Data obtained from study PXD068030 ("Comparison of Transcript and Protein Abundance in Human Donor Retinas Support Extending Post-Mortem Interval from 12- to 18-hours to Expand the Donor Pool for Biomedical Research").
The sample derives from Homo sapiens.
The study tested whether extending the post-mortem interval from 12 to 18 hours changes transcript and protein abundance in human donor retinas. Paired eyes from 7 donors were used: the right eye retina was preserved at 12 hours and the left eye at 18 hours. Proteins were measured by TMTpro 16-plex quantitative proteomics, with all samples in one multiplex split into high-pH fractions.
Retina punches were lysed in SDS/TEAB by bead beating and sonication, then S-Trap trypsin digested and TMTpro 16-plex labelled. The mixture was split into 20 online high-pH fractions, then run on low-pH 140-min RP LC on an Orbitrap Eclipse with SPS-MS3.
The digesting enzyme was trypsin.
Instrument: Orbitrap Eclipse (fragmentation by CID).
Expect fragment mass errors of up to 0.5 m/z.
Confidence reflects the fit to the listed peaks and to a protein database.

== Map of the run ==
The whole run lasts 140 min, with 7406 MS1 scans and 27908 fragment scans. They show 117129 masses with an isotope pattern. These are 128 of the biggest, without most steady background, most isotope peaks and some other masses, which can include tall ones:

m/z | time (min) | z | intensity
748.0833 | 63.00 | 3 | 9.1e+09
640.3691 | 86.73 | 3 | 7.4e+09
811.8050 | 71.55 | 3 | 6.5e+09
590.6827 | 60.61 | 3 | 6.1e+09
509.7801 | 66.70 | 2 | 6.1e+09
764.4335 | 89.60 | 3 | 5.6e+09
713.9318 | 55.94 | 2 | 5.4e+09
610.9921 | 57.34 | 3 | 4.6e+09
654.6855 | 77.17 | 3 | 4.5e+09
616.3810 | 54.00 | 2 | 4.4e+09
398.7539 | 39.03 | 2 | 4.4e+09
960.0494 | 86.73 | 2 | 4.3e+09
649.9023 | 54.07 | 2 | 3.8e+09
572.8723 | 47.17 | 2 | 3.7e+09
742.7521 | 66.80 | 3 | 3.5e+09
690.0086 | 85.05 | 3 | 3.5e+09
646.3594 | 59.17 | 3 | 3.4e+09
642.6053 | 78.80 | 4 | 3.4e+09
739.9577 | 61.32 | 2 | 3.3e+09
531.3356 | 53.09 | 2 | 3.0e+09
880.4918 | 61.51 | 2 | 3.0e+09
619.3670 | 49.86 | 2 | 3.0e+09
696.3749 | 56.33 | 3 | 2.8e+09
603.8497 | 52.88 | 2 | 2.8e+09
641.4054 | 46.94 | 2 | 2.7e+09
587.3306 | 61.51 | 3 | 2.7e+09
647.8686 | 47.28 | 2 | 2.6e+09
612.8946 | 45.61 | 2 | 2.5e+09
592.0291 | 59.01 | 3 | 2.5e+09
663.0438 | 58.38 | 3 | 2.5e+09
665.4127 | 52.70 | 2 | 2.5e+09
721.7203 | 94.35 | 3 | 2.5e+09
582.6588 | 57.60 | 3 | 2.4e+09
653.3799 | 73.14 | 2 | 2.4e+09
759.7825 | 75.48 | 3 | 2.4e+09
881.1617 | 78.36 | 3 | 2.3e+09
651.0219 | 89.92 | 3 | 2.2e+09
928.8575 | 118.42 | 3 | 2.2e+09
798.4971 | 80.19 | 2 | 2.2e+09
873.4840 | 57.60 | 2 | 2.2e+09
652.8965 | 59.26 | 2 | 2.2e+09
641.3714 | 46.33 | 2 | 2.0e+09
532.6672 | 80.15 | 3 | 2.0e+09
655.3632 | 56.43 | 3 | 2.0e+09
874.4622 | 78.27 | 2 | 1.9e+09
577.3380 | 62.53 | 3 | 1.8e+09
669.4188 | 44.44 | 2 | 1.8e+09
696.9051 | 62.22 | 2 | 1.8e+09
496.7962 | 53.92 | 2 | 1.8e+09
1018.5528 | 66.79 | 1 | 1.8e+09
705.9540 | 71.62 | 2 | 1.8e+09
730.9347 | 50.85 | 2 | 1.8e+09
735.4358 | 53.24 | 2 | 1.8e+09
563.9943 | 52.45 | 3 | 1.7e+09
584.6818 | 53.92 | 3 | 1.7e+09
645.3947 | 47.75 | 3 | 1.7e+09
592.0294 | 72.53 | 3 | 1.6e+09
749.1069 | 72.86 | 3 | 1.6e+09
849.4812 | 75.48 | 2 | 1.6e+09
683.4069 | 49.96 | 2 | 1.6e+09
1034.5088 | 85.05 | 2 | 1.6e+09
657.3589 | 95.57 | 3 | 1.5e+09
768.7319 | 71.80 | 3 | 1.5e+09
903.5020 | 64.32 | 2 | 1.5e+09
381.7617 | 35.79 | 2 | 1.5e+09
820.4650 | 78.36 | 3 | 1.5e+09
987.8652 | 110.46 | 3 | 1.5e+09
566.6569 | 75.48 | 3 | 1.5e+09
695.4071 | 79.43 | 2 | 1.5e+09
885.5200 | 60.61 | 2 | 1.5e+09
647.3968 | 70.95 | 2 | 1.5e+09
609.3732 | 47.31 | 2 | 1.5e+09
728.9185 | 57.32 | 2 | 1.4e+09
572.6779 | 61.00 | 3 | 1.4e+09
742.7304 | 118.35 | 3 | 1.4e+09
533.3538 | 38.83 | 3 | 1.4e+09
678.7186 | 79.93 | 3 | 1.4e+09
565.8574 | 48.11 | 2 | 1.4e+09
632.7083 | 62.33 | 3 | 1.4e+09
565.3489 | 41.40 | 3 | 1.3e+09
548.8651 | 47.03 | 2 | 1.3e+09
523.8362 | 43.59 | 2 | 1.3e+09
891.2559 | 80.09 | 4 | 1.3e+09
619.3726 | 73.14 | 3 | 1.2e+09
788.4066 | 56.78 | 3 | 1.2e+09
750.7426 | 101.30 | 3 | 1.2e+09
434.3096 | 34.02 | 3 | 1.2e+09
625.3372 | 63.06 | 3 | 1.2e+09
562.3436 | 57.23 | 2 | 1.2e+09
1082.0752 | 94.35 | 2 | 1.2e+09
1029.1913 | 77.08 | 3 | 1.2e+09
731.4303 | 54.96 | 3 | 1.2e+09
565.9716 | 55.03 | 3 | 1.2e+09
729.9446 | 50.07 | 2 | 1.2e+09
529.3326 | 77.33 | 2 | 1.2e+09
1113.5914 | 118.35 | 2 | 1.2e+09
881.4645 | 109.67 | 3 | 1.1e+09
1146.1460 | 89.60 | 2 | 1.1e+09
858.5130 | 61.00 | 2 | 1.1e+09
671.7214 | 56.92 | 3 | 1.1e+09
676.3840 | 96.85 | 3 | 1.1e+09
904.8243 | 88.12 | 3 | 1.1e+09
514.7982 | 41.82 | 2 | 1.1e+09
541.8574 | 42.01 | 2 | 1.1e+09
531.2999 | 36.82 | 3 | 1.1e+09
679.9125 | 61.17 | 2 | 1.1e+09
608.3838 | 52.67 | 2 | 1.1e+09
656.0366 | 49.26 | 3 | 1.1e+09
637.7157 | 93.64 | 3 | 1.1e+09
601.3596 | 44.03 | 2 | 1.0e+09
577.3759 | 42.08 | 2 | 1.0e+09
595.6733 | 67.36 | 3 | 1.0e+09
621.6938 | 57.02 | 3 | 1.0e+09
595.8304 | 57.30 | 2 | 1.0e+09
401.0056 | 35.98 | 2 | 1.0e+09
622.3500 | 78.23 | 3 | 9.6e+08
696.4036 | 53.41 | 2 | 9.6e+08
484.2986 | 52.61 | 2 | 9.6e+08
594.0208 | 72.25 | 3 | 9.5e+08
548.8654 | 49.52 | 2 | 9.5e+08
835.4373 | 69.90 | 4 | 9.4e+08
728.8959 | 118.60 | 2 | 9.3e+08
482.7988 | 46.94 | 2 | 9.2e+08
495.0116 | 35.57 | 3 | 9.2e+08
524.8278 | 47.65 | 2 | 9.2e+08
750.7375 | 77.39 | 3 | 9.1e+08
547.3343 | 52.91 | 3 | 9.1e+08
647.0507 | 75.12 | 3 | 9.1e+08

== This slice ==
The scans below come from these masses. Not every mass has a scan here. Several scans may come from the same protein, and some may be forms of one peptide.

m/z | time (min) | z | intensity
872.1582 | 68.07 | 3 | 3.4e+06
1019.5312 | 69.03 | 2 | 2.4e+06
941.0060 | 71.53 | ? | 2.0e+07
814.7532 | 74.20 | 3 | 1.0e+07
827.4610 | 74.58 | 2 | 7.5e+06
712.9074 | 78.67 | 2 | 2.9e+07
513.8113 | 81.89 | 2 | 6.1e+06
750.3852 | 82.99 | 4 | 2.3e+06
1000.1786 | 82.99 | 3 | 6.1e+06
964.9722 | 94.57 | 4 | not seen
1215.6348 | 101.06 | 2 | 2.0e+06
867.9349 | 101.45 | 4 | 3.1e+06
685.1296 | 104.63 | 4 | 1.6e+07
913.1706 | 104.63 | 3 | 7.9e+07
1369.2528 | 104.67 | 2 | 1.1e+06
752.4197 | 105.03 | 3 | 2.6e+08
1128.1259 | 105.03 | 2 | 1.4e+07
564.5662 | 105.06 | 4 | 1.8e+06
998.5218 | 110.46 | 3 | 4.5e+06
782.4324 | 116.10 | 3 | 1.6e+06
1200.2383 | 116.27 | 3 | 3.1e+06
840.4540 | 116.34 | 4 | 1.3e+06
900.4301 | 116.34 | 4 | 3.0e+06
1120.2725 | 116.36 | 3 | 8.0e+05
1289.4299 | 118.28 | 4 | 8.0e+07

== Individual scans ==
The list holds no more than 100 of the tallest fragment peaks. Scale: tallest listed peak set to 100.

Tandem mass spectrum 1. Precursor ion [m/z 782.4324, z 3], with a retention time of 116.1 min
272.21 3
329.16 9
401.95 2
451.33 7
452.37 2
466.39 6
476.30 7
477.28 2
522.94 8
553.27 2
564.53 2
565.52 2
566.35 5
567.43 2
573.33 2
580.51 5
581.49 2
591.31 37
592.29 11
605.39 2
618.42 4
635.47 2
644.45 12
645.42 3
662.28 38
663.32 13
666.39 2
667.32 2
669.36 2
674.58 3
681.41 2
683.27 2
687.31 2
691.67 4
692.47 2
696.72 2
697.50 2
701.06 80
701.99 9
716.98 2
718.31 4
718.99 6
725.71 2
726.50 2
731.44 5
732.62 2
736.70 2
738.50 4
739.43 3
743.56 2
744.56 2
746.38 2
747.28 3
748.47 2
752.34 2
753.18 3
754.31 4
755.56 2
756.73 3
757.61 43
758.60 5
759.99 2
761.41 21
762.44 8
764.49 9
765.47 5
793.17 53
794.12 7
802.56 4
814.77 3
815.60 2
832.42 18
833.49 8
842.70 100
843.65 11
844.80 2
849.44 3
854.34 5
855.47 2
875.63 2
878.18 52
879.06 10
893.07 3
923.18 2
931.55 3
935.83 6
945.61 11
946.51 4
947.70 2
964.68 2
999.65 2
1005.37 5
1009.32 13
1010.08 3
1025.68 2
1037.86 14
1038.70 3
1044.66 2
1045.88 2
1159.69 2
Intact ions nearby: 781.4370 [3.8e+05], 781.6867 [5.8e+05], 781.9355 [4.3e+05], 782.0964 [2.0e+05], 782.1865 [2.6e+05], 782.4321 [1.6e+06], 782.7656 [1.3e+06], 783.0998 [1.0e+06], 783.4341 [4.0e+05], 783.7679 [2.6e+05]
Fragment matches: 272.21 is y(2) | 329.16 is y(3) | 573.33 is y(5)-H2O | 591.31 is y(5) | 592.29 is y(5) 13C | 618.42 is b(4) | 644.45 is b(10)(2+) | 662.28 is y(6) | 663.32 is y(6) 13C | 701.06 is b(11)(2+) | 731.44 is b(5) | 732.62 is b(5) 13C | 757.61 is b(12)(2+) | 761.41 is y(7) | 762.44 is y(7) 13C | 793.17 is b(13)(2+) | 802.56 is b(6) | 832.42 is y(8) | 842.70 is b(14)(2+) | 878.18 is b(15)(2+) | 931.55 is b(7) | 945.61 is y(9) | 946.51 is y(9) 13C | 1009.32 is b(17)(2+) | 1037.86 is b(18)(2+) | 1159.69 is b(9)
Assignment: (tmtpro)-GNAALAELDQLLAVADFGPR
ID confidence: 0.99

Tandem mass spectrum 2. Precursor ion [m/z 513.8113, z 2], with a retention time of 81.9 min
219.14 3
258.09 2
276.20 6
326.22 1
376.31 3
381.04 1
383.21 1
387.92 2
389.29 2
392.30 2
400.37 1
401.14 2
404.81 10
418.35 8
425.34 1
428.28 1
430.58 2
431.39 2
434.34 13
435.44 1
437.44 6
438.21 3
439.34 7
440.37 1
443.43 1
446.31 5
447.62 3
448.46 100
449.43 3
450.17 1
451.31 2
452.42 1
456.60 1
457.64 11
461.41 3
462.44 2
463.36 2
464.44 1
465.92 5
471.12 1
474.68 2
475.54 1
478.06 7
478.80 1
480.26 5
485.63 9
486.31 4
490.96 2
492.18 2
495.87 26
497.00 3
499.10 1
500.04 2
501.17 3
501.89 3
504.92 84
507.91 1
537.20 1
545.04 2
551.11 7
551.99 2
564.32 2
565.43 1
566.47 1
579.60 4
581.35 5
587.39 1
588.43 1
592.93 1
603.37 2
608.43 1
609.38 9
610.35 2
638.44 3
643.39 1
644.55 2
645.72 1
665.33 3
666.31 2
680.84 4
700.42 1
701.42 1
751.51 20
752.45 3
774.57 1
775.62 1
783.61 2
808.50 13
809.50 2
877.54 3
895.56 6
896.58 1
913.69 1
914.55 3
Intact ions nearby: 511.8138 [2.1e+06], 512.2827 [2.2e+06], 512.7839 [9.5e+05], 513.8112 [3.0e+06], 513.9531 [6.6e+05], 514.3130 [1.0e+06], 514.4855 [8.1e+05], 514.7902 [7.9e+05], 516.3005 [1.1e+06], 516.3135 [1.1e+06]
Fragment matches: 219.14 is y(2) | 276.20 is y(3) | 418.35 is b(1) | 446.31 is y(5) | 504.92 is precursor-H2O(2+) | 581.35 is b(2) | 609.38 is y(6) | 610.35 is y(6) 13C | 638.44 is b(3) | 751.51 is b(4) | 752.45 is b(4) 13C | 808.50 is b(5) | 809.50 is b(5) 13C | 877.54 is b(6)-H2O | 895.56 is b(6) | 896.58 is b(6) 13C
Assignment: (tmtpro)-IYGLGSL
ID confidence: 0.50
Runners-up: (tmtpro)-LYGLGSI (prob. 0.50)
The sequence fits with Ile and with Leu.

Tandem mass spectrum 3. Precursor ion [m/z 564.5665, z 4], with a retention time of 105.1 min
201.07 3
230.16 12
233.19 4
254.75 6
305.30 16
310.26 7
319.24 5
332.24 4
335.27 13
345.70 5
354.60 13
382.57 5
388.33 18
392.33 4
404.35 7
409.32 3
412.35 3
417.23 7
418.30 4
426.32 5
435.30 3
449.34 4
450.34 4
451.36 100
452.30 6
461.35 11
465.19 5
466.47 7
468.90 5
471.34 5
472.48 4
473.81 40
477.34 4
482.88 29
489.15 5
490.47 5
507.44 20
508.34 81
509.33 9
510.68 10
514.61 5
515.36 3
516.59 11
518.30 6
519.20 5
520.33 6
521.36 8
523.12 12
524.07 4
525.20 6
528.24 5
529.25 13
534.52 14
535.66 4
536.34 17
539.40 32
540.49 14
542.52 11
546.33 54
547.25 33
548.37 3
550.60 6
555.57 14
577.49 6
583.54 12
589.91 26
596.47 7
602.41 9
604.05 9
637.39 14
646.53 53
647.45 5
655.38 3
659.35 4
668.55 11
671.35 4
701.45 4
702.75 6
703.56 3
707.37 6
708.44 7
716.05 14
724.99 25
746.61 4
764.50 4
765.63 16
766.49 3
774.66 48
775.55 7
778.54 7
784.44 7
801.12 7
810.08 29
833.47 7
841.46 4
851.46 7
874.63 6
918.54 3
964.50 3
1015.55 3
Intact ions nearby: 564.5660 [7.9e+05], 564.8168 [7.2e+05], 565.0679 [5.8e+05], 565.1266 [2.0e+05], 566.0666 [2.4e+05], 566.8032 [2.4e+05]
Fragment matches: 392.33 is b(1) | 451.36 is y(1) | 452.30 is y(1) 13C | 482.88 is b(6)(2+) | 508.34 is y(2) | 509.33 is y(2) 13C | 521.36 is b(2) | 539.40 is b(7)(2+) | 589.91 is y(8)(2+) | 604.05 is b(8)(2+) | 637.39 is y(3) | 646.53 is y(9)(2+) | 668.55 is b(9)(2+) | 707.37 is b(3) | 708.44 is y(4) | 716.05 is b(10)-H2O(2+) | 724.99 is b(10)(2+) | 764.50 is b(4) | 765.63 is b(11)-H2O(2+) | 774.66 is b(11)(2+) | 810.08 is b(12)(2+) | 851.46 is b(5) | 964.50 is b(6)
Assignment: (tmtpro)-SEWGSLLEELVAEGK(tmtpro)
ID confidence: 0.99

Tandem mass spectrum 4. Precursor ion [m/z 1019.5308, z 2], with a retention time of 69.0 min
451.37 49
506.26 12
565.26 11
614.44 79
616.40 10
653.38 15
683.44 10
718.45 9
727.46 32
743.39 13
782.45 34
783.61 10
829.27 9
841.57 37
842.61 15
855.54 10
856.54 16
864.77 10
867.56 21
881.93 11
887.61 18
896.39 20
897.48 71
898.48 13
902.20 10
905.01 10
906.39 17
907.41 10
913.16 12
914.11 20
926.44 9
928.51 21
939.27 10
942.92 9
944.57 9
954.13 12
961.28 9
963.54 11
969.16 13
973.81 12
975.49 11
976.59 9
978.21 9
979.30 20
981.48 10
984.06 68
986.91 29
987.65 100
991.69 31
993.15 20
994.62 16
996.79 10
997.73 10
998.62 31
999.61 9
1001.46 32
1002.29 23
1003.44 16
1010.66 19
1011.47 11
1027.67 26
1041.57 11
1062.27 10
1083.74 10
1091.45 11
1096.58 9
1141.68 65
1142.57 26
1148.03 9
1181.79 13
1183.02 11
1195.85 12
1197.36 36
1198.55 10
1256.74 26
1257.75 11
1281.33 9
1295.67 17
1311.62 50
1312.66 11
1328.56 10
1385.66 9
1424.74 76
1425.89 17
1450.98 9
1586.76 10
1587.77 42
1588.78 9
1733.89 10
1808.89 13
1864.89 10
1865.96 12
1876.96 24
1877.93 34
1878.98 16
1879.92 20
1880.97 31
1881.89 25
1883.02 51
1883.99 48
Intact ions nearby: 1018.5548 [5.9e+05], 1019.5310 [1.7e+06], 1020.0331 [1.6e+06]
Fragment matches: 451.37 is y(1) | 506.26 is b(3) | 614.44 is y(2) | 653.38 is b(4) | 727.46 is y(3) | 782.45 is b(5) | 783.61 is b(5) 13C | 841.57 is y(4) | 842.61 is y(4) 13C | 897.48 is b(6) | 898.48 is b(6) 13C | 1027.67 is y(5) | 1141.68 is y(6) | 1142.57 is y(6) 13C | 1256.74 is y(7) | 1257.75 is y(7) 13C | 1311.62 is b(9) | 1312.66 is b(9) 13C | 1385.66 is y(8) | 1424.74 is b(10) | 1425.89 is b(10) 13C | 1587.77 is b(11) | 1588.78 is b(11) 13C
Assignment: (tmtpro)-GGSFEN(deam)NWNIYK(tmtpro)
ID confidence: 0.80
Runners-up: (tmtpro)-GGSFENN(deam)WNIYK(tmtpro) (prob. 0.20)
The doubt is over which residue is modified.

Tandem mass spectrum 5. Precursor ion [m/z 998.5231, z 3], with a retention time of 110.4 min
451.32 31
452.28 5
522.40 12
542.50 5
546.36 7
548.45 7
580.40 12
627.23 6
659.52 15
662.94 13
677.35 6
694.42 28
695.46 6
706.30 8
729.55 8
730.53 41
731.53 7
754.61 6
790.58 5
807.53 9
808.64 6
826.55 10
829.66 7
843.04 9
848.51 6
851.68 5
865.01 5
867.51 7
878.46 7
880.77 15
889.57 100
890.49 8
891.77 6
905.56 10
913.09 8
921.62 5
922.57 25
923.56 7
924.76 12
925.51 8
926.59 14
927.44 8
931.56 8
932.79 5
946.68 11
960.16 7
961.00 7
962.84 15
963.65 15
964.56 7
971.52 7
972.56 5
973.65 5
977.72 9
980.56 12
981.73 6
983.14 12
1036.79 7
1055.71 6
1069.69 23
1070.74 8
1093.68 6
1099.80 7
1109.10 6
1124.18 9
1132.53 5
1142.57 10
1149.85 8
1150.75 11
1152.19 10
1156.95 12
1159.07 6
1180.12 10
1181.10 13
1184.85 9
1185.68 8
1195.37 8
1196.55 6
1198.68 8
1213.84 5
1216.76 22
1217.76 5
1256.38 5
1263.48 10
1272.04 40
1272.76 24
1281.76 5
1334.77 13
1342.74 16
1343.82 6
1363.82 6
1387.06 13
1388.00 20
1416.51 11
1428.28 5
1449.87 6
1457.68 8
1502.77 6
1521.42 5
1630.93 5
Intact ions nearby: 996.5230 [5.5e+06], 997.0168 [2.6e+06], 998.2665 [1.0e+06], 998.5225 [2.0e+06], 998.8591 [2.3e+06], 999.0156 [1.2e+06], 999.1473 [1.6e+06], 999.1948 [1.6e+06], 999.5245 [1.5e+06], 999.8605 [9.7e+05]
Fragment matches: 451.32 is y(1) | 452.28 is y(1) 13C | 546.36 is b(2) | 580.40 is y(2) | 659.52 is b(3) | 662.94 is b(10)-H2O(2+) | 694.42 is y(3) | 695.46 is y(3) 13C | 730.53 is b(4) | 731.53 is b(4) 13C | 807.53 is y(4) | 808.64 is y(4) 13C | 826.55 is y(10)(2+) | 889.57 is b(13)(2+) | 905.56 is y(12)(2+) or y(5)-NH3 | 922.57 is y(5) | 923.56 is y(5) 13C | 926.59 is b(6) | 927.44 is b(6) 13C | 1055.71 is b(7) | 1069.69 is y(6) | 1070.74 is y(6) 13C | 1132.53 is y(16)(2+) | 1150.75 is b(17)(2+) | 1184.85 is b(8) | 1185.68 is b(8) 13C | 1216.76 is y(7) | 1217.76 is y(7) 13C | 1272.04 is b(19)(2+) | 1342.74 is b(10) | 1343.82 is b(10) 13C | 1363.82 is y(8) | 1502.77 is b(11) | 1630.93 is b(12)
Assignment: (tmtpro)-QILAPVEESAC(cam)QFFFDLNEK(tmtpro)
ID confidence: 0.99

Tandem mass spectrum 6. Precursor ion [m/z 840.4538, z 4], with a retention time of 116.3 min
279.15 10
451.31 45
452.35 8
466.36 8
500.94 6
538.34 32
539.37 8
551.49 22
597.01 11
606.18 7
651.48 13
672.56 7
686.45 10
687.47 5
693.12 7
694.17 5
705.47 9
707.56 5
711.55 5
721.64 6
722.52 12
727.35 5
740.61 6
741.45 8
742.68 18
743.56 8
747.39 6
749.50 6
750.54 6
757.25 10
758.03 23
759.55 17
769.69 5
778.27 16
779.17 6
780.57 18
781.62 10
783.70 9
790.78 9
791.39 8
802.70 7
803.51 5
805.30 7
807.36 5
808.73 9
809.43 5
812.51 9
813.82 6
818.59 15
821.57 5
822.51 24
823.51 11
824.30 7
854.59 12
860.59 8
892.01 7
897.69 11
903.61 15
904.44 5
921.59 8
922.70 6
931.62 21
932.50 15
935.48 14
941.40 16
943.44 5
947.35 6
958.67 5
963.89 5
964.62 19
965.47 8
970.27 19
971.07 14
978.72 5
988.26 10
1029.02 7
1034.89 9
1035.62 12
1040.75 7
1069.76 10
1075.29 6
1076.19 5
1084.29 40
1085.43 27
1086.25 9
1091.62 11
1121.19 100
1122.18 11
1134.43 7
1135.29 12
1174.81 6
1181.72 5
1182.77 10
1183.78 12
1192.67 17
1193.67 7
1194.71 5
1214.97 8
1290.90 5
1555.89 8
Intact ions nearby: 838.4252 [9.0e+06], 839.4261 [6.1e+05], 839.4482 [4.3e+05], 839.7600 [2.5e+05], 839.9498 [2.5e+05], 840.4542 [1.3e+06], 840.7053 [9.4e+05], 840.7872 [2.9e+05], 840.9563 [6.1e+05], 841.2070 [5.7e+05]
Fragment matches: 451.31 is y(1) | 452.35 is y(1) 13C | 538.34 is y(2) | 539.37 is y(2) 13C | 597.01 is b(8)(2+) | 651.48 is y(3) | 693.12 is y(9)(2+) | 705.47 is b(4) | 749.50 is y(10)(2+) | 780.57 is y(4) | 781.62 is y(4) 13C | 818.59 is b(5) | 903.61 is a(6) | 921.59 is y(13)(2+) | 931.62 is b(6) or b(14)(2+) | 988.26 is b(15)(2+) | 1035.62 is y(15)(2+) | 1069.76 is b(16)(2+) | 1084.29 is y(16)(2+) | 1091.62 is b(7) | 1183.78 is b(18)(2+) | 1192.67 is b(8) | 1193.67 is b(8) 13C | 1214.97 is y(18)(2+)
Assignment: (tmtpro)-ALTDLLC(cam)TPEVSQELYDLNVELSK(tmtpro)
ID confidence: 0.99

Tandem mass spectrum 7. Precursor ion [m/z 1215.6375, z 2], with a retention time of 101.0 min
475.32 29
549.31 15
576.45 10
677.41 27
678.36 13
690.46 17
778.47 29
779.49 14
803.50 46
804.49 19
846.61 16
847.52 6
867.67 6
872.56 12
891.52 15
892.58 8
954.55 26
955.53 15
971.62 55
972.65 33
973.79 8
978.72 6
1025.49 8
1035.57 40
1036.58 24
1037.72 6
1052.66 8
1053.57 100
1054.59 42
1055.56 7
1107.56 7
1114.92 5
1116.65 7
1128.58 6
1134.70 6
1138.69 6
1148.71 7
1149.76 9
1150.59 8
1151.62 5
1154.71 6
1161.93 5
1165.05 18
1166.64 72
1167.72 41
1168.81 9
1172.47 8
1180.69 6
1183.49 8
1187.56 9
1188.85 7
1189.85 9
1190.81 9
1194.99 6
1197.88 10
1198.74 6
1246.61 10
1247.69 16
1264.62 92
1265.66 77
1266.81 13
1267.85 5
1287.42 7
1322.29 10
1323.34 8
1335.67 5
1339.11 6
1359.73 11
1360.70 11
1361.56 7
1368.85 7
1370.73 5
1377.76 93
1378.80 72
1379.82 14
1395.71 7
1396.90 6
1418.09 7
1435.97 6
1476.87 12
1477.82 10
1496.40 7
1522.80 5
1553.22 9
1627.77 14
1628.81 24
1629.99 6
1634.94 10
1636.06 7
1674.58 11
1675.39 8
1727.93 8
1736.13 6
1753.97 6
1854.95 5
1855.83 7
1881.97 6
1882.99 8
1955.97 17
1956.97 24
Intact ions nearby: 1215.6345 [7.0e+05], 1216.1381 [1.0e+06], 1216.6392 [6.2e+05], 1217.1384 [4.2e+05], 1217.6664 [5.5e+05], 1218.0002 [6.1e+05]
Fragment matches: 475.32 is b(2) | 549.31 is y(4) | 576.45 is b(3) | 677.41 is y(6) | 678.36 is y(6) 13C | 690.46 is b(4) | 778.47 is y(7) | 779.49 is y(7) 13C | 803.50 is b(5) | 804.49 is b(5) 13C | 891.52 is y(8) | 892.58 is y(8) 13C | 954.55 is b(6) | 955.53 is b(6) 13C | 1025.49 is a(7) | 1035.57 is y(10) | 1053.57 is b(7) | 1054.59 is b(7) 13C | 1138.69 is a(8) | 1148.71 is b(8)-H2O | 1149.76 is b(8)-NH3 | 1166.64 is b(8) | 1167.72 is b(8) 13C | 1246.61 is y(13)-H2O | 1247.69 is y(13)-NH3 | 1264.62 is y(13) | 1265.66 is y(13) 13C | 1359.73 is y(14)-H2O | 1377.76 is y(14) | 1378.80 is y(14) 13C | 1395.71 is b(11) | 1396.90 is b(11) 13C | 1476.87 is y(15) | 1477.82 is y(15) 13C | 1522.80 is b(13)-NH3 | 1627.77 is y(16) | 1634.94 is b(14)-H2O | 1636.06 is b(14)-H2O 13C | 1753.97 is b(15) | 1854.95 is y(18) | 1855.83 is y(18) 13C | 1881.97 is b(17) | 1882.99 is b(17) 13C | 1955.97 is y(19) | 1956.97 is y(19) 13C
Assignment: (tmtpro)-GITNLC(triox)VIGGDGSLTGANLFR
ID confidence: 0.45
Runners-up: (tmtpro)-GITNLC(triox)VIGGDGSLTGANIFR (prob. 0.45)
The sequence fits with Ile and with Leu.

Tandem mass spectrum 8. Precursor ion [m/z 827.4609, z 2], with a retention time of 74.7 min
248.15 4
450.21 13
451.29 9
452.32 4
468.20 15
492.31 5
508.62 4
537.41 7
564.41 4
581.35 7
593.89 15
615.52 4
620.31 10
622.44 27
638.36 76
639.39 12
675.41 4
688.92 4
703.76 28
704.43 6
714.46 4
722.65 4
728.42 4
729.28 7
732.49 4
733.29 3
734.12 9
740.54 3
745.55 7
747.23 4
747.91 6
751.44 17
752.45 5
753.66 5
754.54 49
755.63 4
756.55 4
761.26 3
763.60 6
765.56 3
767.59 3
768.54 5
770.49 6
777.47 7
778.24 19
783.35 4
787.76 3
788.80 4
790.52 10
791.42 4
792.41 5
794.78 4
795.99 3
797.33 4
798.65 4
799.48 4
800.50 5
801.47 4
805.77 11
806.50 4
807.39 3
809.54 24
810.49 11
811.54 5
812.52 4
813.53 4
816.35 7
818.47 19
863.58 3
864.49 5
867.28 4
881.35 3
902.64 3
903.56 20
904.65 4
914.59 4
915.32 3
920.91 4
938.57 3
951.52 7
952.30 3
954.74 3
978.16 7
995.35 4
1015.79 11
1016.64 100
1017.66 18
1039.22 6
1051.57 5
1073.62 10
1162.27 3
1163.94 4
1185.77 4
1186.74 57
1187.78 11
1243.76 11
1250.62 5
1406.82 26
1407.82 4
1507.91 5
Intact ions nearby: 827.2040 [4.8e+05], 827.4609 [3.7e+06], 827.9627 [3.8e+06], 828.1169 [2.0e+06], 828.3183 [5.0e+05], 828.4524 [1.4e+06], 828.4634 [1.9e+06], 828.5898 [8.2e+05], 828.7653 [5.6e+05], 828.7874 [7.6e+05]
Fragment matches: 248.15 is y(2) | 450.21 is y(4)-H2O | 468.20 is y(4) | 581.35 is y(5) | 615.52 is b(3)-NH3 | 620.31 is y(6)-H2O | 638.36 is y(6) | 639.39 is y(6) 13C | 675.41 is a(4) | 751.44 is y(7) | 752.45 is y(7) 13C | 790.52 is b(5) | 791.42 is b(5) 13C | 818.47 is precursor-H2O(2+) | 864.49 is y(8) | 903.56 is b(6) | 904.65 is b(6) 13C | 951.52 is y(9) | 1016.64 is b(7) | 1017.66 is b(7) 13C | 1073.62 is b(8) | 1186.74 is b(9) | 1187.78 is b(9) 13C | 1243.76 is b(10) | 1250.62 is y(12) | 1406.82 is b(11) | 1407.82 is b(11) 13C | 1507.91 is b(12)
Assignment: (tmtpro)-VNNASLIGLGYTQ
ID confidence: 0.99

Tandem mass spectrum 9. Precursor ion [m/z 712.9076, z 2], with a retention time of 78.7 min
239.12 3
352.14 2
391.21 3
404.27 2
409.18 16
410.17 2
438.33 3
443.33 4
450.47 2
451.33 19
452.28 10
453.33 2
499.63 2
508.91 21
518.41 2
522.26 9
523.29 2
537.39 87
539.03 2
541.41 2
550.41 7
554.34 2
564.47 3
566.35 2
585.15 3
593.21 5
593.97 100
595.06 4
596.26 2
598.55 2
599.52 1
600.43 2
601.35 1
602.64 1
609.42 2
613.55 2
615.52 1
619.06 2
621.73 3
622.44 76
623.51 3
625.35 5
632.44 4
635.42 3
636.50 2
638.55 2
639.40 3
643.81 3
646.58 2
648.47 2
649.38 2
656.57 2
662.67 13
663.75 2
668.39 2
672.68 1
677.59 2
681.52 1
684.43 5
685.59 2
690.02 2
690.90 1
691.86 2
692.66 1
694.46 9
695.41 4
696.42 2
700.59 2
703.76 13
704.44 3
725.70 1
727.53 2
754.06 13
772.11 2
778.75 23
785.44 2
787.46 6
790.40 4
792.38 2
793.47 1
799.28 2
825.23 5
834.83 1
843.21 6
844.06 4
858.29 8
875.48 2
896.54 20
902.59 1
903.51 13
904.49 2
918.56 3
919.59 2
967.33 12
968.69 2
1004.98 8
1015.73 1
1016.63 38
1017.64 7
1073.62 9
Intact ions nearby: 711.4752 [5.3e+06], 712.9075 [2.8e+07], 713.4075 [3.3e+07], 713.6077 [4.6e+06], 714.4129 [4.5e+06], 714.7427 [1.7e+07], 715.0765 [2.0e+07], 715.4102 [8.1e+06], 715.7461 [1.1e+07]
Relative to scan 8, the neutral mass is about 229.11 Da lighter. Shared peaks include that scan's b(5), b(6), b(7) and b(8). Shifted by that mass: that scan's y(4) to 239.12 (y(2) here), y(5) to 352.14 (y(3) here), y(6) to 409.18 (y(4) here), y(7) to 522.26 (y(5) here), y(8) to 635.42 (y(6) here).
Fragment matches: 239.12 is y(2) | 352.14 is y(3) | 391.21 is y(4)-H2O | 404.27 is b(1) | 409.18 is y(4) | 410.17 is y(4) 13C | 522.26 is y(5) | 523.29 is y(5) 13C | 632.44 is b(3) | 635.42 is y(6) | 703.76 is precursor-H2O(2+) | 790.40 is b(5) | 903.51 is b(6) | 904.49 is b(6) 13C | 1016.63 is b(7) | 1017.64 is b(7) 13C | 1073.62 is b(8)
Assignment: (tmtpro)-VNNASLIGLGY
ID confidence: 0.90

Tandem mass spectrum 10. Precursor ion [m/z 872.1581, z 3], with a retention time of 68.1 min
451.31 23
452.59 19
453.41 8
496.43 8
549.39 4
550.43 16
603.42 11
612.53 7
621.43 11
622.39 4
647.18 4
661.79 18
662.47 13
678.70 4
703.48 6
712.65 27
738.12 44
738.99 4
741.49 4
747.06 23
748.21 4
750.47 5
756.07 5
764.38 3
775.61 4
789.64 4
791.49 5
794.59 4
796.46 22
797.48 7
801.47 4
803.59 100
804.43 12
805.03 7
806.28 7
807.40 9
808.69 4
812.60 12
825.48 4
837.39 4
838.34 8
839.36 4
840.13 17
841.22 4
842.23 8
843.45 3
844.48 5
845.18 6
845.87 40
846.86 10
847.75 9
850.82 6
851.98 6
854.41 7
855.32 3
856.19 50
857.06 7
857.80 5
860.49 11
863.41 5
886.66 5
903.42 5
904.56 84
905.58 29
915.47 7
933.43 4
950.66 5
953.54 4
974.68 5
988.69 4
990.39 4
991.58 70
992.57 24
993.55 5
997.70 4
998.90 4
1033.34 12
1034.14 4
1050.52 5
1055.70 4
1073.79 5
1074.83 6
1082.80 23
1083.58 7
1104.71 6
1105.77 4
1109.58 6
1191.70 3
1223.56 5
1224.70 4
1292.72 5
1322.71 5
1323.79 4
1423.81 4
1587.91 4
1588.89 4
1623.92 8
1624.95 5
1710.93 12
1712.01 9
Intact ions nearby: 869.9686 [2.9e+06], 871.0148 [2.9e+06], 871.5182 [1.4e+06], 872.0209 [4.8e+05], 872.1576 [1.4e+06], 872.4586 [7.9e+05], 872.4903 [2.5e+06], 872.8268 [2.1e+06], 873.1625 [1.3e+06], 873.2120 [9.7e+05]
Fragment matches: 451.31 is y(1) | 496.43 is y(7)(2+) | 550.43 is y(2) | 603.42 is y(3)-H2O | 621.43 is y(3) | 622.39 is y(3) 13C | 661.79 is b(10)(2+) | 712.65 is b(11)(2+) | 747.06 is b(12)-H2O(2+) | 750.47 is y(4) | 796.46 is b(4) | 797.48 is b(4) 13C | 803.59 is b(13)-H2O(2+) | 807.40 is y(5) | 812.60 is b(13)(2+) | 856.19 is b(14)(2+) | 904.56 is y(6) | 905.58 is y(6) 13C | 950.66 is b(6) | 991.58 is y(7) | 992.57 is y(7) 13C | 1033.34 is b(18)(2+) | 1082.80 is b(19)(2+) | 1104.71 is y(8) | 1105.77 is y(8) 13C | 1191.70 is y(9) | 1292.72 is y(10) | 1322.71 is b(10) | 1323.79 is b(10) 13C | 1423.81 is b(11) | 1623.92 is b(13) | 1624.95 is b(13) 13C | 1710.93 is b(14) | 1712.01 is b(14) 13C
Assignment: (tmtpro)-YISQPGSSVVTSLSPGEAVK(tmtpro)
ID confidence: 0.99

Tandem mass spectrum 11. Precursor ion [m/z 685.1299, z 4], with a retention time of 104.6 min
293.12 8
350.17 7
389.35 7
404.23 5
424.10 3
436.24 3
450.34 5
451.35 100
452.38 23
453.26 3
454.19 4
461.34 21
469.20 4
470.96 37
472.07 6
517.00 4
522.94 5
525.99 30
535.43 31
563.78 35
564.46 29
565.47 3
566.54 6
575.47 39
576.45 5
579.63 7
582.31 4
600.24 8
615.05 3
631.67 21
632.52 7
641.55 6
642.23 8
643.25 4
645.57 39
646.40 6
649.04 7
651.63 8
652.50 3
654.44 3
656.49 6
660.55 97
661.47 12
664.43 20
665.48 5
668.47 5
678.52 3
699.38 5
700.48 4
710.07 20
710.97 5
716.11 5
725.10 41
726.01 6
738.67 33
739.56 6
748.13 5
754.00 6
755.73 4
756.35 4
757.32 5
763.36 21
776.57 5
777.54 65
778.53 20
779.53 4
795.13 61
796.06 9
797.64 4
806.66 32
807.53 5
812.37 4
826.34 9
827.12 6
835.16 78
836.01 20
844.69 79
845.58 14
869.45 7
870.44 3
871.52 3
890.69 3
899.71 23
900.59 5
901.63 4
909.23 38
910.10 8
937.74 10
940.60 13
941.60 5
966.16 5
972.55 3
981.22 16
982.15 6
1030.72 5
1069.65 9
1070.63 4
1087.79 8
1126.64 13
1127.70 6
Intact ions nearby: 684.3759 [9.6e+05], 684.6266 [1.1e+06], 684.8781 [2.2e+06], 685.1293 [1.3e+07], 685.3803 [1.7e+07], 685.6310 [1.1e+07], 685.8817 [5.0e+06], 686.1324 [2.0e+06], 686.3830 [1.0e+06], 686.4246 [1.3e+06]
Fragment matches: 451.35 is y(1) | 452.38 is y(1) 13C | 461.34 is y(6)(2+) | 525.99 is y(7)(2+) | 564.46 is y(2) | 565.47 is y(2) 13C | 575.47 is y(8)(2+) | 651.63 is y(10)-H2O(2+) | 660.55 is y(10)(2+) | 664.43 is b(3) | 665.48 is b(3) 13C | 678.52 is y(3) | 710.07 is b(9)(2+) | 725.10 is y(11)(2+) | 738.67 is b(10)(2+) | 777.54 is b(4) | 778.53 is b(4) 13C | 795.13 is b(11)(2+) | 806.66 is y(12)(2+) | 835.16 is y(13)(2+) | 844.69 is b(12)(2+) | 899.71 is y(14)(2+) | 909.23 is b(13)(2+) | 937.74 is b(14)(2+) | 940.60 is b(5) | 941.60 is b(5) 13C | 981.22 is y(15)(2+) | 1069.65 is b(6) | 1070.63 is b(6) 13C | 1126.64 is b(7) | 1127.70 is b(7) 13C
Assignment: (tmtpro)-VFLIYEGYEGLVEGGENIK(tmtpro)
ID confidence: 0.99

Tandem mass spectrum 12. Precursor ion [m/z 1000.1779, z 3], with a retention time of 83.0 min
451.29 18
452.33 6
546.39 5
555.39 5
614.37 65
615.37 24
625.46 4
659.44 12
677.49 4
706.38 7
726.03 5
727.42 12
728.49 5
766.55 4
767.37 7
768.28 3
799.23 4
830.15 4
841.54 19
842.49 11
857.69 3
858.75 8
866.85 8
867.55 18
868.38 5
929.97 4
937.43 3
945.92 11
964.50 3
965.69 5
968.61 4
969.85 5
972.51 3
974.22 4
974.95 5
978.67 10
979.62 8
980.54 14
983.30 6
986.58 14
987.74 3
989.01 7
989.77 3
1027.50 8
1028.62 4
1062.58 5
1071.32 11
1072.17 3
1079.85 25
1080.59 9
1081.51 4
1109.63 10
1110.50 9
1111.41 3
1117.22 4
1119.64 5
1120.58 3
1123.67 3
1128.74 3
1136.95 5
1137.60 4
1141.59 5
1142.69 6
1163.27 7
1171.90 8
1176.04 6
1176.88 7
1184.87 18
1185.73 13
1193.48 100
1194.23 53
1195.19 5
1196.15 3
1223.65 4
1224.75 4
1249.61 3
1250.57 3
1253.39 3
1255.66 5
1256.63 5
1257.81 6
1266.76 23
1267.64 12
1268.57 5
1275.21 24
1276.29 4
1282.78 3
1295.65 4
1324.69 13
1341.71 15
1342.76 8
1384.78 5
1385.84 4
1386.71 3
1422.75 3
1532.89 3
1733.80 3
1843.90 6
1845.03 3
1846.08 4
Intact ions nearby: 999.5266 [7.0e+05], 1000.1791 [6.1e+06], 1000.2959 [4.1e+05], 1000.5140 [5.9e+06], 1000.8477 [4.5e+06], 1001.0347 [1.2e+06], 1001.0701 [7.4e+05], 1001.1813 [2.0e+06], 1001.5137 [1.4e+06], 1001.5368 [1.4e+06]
Fragment matches: 451.29 is y(1) | 614.37 is y(2) | 615.37 is y(2) 13C | 727.42 is y(3) | 728.49 is y(3) 13C | 767.37 is b(4) | 768.28 is b(4) 13C | 841.54 is y(4) | 842.49 is y(4) 13C | 866.85 is y(12)(2+) | 945.92 is y(13)(2+) | 986.58 is b(15)(2+) | 1027.50 is y(5) | 1028.62 is y(5) 13C | 1079.85 is b(16)(2+) | 1109.63 is b(7) | 1110.50 is b(7) 13C | 1123.67 is y(6)-H2O | 1141.59 is y(6) | 1193.48 is b(18)(2+) | 1249.61 is b(8)-NH3 | 1250.57 is b(8)-NH3 13C | 1255.66 is y(7) | 1266.76 is b(8) | 1267.64 is b(8) 13C | 1384.78 is y(8) | 1385.84 is y(8) 13C
Assignment: (tmtpro)-FDEATQLR(cit)GGSFENNWNIYK(tmtpro)
ID confidence: 0.85
Runners-up: anything else (prob. 0.15)

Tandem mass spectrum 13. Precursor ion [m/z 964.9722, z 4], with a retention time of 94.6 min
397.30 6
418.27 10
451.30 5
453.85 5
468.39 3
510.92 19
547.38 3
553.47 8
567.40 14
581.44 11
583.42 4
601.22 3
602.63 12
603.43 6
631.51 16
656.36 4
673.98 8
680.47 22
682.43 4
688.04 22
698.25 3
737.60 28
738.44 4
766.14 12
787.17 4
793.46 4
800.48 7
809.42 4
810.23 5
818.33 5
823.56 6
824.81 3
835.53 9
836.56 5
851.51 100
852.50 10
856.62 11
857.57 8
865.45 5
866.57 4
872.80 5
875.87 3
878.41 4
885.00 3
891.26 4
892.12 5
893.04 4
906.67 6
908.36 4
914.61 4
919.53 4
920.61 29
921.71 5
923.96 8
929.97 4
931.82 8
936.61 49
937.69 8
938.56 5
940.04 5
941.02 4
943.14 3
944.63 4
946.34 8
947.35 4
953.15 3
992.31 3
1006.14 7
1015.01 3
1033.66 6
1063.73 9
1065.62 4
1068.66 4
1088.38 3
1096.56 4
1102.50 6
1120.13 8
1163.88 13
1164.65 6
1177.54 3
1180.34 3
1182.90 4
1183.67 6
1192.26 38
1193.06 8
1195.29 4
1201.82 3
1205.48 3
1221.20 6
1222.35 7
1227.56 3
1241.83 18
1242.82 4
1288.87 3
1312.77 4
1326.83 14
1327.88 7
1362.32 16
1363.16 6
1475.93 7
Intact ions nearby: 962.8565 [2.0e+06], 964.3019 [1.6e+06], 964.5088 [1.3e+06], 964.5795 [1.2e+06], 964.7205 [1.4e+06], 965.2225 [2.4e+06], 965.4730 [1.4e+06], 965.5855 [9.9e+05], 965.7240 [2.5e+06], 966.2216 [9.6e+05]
Fragment matches: 510.92 is b(6)(2+) | 567.40 is b(7)(2+) | 583.42 is y(5) | 631.51 is b(9)(2+) | 656.36 is b(3) | 680.47 is y(6)-H2O | 688.04 is b(10)(2+) | 698.25 is y(6) | 737.60 is b(11)(2+) | 766.14 is b(12)(2+) | 793.46 is b(4) | 856.62 is y(8) | 857.57 is y(8) 13C | 923.96 is b(15)(2+) | 946.34 is y(27)(3+) | 1063.73 is y(19)(2+) | 1120.13 is y(20)(2+) | 1163.88 is y(21)(2+) | 1192.26 is y(22)(2+) | 1241.83 is y(23)(2+) | 1326.83 is y(25)(2+) | 1362.32 is y(26)(2+)
Assignment: (tmtpro)-TYSHLNIAGLVGSIDNDFC(cam)GTDMTIGTDSALHR picked at isotope +1
ID confidence: 0.99

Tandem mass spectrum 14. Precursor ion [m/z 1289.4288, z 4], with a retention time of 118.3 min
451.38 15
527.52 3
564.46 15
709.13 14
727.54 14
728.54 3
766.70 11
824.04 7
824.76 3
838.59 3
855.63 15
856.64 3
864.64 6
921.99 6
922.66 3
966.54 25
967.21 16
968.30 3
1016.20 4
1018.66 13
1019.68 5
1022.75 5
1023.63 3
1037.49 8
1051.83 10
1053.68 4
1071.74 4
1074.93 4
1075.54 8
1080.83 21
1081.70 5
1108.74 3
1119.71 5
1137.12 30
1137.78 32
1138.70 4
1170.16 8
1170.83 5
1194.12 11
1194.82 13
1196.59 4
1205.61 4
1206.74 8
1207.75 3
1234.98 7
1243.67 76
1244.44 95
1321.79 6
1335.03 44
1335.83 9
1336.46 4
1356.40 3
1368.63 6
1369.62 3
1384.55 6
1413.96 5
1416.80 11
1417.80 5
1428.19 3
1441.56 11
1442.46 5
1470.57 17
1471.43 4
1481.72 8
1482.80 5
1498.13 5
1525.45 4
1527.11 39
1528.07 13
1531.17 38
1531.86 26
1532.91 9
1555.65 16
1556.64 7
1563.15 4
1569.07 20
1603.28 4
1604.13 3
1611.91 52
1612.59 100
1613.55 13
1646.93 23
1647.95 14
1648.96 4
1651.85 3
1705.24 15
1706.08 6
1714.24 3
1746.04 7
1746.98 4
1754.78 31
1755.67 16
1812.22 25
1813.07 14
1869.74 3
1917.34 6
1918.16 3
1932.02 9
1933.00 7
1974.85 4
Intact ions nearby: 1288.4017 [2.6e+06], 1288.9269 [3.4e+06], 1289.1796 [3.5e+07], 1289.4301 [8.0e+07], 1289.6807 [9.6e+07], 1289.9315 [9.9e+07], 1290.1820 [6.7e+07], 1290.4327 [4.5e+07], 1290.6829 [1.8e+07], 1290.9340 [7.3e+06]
Fragment matches: 451.38 is y(1) | 527.52 is b(7)(2+) | 564.46 is y(2) | 709.13 is b(10)(2+) | 727.54 is y(3) | 728.54 is y(3) 13C | 766.70 is y(10)(2+) | 824.04 is y(11)(2+) | 838.59 is y(4)-NH3 | 855.63 is y(4) | 856.64 is y(4) 13C | 921.99 is b(14)(2+) | 966.54 is y(13)(2+) | 1016.20 is b(16)(2+) | 1018.66 is y(5) | 1019.68 is y(5) 13C | 1051.83 is y(15)(2+) | 1053.68 is b(7) | 1080.83 is b(17)(2+) | 1119.71 is y(6) | 1137.12 is b(18)(2+) | 1194.12 is b(19)(2+) | 1206.74 is y(7) | 1207.75 is y(7) 13C | 1243.67 is b(20)(2+) | 1321.79 is y(8) | 1335.03 is y(20)(2+) | 1356.40 is b(22)(2+) | 1384.55 is y(21)(2+) | 1413.96 is b(23)(2+) | 1416.80 is b(10) | 1441.56 is y(22)(2+) | 1470.57 is b(24)(2+) | 1527.11 is b(25)(2+) | 1531.86 is y(10) | 1532.91 is y(10) 13C | 1555.65 is b(26)(2+) | 1611.91 is b(27)(2+) | 1646.93 is y(11) | 1647.95 is y(11) 13C | 1705.24 is b(28)(2+) | 1746.04 is y(12) | 1746.98 is y(12) 13C | 1754.78 is b(29)(2+) | 1812.22 is b(30)(2+) or y(29)-H2O(2+) | 1869.74 is y(30)(2+) | 1932.02 is y(13) | 1933.00 is y(13) 13C
Assignment: (tmtpro)-VVHQDVAFTDPTLDSTEINVPQDILGIWVDPIDSTYQYIK(tmtpro) picked at isotope +1
ID confidence: 0.90
Runners-up: (tmtpro)-VVHQDVAFTDPTLDSTEINVPQ(deam)DILGIWVDPIDSTYQYIK(tmtpro) (prob. 0.05)
Deamidation and a 13C precursor both add about 1 Da.

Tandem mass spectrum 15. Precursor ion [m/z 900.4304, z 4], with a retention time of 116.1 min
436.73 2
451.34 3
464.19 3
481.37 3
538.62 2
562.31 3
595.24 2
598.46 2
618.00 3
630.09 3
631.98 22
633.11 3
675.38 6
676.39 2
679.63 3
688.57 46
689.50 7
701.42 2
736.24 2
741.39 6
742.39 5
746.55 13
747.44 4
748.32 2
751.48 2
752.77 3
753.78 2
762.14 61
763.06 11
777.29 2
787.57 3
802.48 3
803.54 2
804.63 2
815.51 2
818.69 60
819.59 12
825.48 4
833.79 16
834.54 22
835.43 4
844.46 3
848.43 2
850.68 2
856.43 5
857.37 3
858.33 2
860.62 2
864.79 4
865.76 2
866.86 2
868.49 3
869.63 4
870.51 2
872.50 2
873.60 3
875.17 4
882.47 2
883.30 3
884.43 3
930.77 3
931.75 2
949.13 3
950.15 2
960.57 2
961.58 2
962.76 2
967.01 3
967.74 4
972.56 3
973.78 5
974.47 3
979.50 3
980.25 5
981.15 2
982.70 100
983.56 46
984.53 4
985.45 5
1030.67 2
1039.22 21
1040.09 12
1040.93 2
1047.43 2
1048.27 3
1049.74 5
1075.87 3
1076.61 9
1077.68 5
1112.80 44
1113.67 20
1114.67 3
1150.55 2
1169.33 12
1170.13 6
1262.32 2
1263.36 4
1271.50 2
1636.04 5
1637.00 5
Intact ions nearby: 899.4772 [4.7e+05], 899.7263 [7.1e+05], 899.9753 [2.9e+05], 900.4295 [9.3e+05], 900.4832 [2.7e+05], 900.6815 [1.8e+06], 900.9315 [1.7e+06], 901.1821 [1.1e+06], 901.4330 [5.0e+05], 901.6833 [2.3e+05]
Fragment matches: 464.19 is y(3) | 595.24 is y(4) | 631.98 is b(10)(2+) | 688.57 is b(11)(2+) | 746.55 is b(5) | 747.44 is b(5) 13C | 762.14 is b(12)(2+) | 818.69 is b(13)(2+) | 833.79 is y(13)(2+) or b(6) | 856.43 is y(6) | 857.37 is y(6) 13C | 961.58 is b(8) | 982.70 is y(16)(2+) | 985.45 is y(7) | 1039.22 is y(17)(2+) | 1076.61 is b(9) | 1077.68 is b(9) 13C | 1112.80 is y(18)(2+) | 1169.33 is y(19)(2+) | 1262.32 is y(20)(2+) | 1636.04 is b(13) | 1637.00 is b(13) 13C
Assignment: (tmtpro)-VSALASGADWLFIPEAPPEDGWENFMC(cam)ER
ID confidence: 0.99

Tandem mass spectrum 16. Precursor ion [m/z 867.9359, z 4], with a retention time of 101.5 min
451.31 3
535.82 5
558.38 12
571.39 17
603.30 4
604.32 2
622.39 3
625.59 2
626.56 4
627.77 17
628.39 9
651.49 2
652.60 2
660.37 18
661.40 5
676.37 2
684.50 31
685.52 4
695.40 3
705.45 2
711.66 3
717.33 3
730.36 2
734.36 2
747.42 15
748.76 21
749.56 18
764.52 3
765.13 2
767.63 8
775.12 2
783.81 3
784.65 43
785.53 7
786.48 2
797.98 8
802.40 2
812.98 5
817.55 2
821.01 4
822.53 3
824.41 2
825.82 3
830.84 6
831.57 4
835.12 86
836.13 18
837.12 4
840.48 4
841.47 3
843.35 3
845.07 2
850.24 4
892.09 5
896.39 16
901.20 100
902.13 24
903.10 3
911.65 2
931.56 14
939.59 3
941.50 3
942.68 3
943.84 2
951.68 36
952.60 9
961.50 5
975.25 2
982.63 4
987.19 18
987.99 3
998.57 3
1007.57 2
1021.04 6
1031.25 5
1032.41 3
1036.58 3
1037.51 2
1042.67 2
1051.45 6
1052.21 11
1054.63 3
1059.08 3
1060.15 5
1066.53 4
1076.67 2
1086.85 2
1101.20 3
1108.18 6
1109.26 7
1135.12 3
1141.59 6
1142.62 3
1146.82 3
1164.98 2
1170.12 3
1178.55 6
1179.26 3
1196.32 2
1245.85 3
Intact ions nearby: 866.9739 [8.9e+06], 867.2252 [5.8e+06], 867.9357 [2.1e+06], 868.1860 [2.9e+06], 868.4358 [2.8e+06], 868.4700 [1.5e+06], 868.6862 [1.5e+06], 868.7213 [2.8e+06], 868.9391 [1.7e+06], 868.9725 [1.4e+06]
Fragment matches: 571.39 is b(8)(2+) or y(11)-H2O(2+) | 603.30 is y(5) | 660.37 is y(6) | 661.40 is y(6) 13C | 684.50 is b(10)(2+) | 747.42 is y(7) | 784.65 is b(12)(2+) | 835.12 is b(13)(2+) | 840.48 is b(5) | 901.20 is y(17)(2+) | 939.59 is b(6) | 951.68 is y(18)(2+) | 961.50 is y(9) | 987.19 is y(19)(2+)
Assignment: (tmtpro)-M(ox)GMEAVMALLEATPDTPAC(cam)VVTLSGNQSVR
ID confidence: 0.65
Runners-up: (tmtpro)-MGM(ox)EAVMALLEATPDTPAC(cam)VVTLSGNQSVR (prob. 0.20); anything else (prob. 0.15)
The doubt is over which residue is modified.

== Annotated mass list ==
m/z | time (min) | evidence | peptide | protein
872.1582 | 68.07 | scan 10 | (tmtpro)-YISQPGSSVVTSLSPGEAVK(tmtpro) | MRE11
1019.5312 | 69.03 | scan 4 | (tmtpro)-GGSFEN(deam)NWNIYK(tmtpro) (site uncertain) | PFKL
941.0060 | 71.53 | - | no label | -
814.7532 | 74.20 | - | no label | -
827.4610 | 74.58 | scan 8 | (tmtpro)-VNNASLIGLGYTQ | VDAC3
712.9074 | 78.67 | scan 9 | (tmtpro)-VNNASLIGLGY | VDAC3
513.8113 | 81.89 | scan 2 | (tmtpro)-IYGLGSL (I or L uncertain) | MRE11 (or a close relative)
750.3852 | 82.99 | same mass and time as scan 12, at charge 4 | (tmtpro)-FDEATQLR(cit)GGSFENNWNIYK(tmtpro) | PFKL
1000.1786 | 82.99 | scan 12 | (tmtpro)-FDEATQLR(cit)GGSFENNWNIYK(tmtpro) | PFKL
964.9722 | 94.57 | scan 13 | (tmtpro)-TYSHLNIAGLVGSIDNDFC(cam)GTDMTIGTDSALHR picked at isotope +1 | PFKL
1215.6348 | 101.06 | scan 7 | (tmtpro)-GITNLC(triox)VIGGDGSLTGANLFR (I or L uncertain) | PFKL (or a close relative)
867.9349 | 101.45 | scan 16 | (tmtpro)-M(ox)GMEAVMALLEATPDTPAC(cam)VVTLSGNQSVR (site uncertain) | PFKL
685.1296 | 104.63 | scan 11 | (tmtpro)-VFLIYEGYEGLVEGGENIK(tmtpro) | PFKL
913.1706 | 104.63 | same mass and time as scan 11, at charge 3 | (tmtpro)-VFLIYEGYEGLVEGGENIK(tmtpro) | PFKL
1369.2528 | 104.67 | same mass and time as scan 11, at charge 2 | (tmtpro)-VFLIYEGYEGLVEGGENIK(tmtpro) | PFKL
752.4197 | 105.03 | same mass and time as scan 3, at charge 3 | (tmtpro)-SEWGSLLEELVAEGK(tmtpro) | PFKL
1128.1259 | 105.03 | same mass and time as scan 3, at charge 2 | (tmtpro)-SEWGSLLEELVAEGK(tmtpro) | PFKL
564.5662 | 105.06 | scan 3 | (tmtpro)-SEWGSLLEELVAEGK(tmtpro) | PFKL
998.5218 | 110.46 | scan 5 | (tmtpro)-QILAPVEESAC(cam)QFFFDLNEK(tmtpro) | CWF19L1
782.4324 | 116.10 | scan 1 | (tmtpro)-GNAALAELDQLLAVADFGPR | RBFA
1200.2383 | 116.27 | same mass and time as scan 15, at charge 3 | (tmtpro)-VSALASGADWLFIPEAPPEDGWENFMC(cam)ER | PFKL
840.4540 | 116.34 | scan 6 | (tmtpro)-ALTDLLC(cam)TPEVSQELYDLNVELSK(tmtpro) | RBFA
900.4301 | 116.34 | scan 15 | (tmtpro)-VSALASGADWLFIPEAPPEDGWENFMC(cam)ER | PFKL
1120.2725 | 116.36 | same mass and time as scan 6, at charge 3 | (tmtpro)-ALTDLLC(cam)TPEVSQELYDLNVELSK(tmtpro) | RBFA
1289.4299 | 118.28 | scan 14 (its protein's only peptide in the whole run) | (tmtpro)-VVHQDVAFTDPTLDSTEINVPQDILGIWVDPIDSTYQYIK(tmtpro) picked at isotope +1 | INPP1 (rests on one peptide)

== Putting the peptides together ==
- Scans 1 and 6: 2 peptides of Putative ribosome-binding factor A, mitochondrial (RBFA, Q8N0V3). These scans cover residues 103-126 and 186-205 of its 343 residues.
- Scans 2 and 10: 2 peptides of Double-strand break repair protein MRE11 (MRE11, P49959). These scans cover residues 178-184 and 262-281 of its 708 residues. 1 of the peptides could also come from a close relative.
- Scans 3, 4, 7, 11, 12, 13, 15 and 16: 8 peptides of ATP-dependent 6-phosphofructokinase, liver type (PFKL, P17858). These scans cover residues 48-66, 109-144, 152-184, 218-246, 316-345 and 367-386 of its 780 residues. 1 of the peptides could also come from a close relative.
- Scans 8 and 9: 2 peptides of Non-selective voltage-gated ion channel VDAC3 (VDAC3, Q9Y277). These scans cover residues 237-249 of its 283 residues.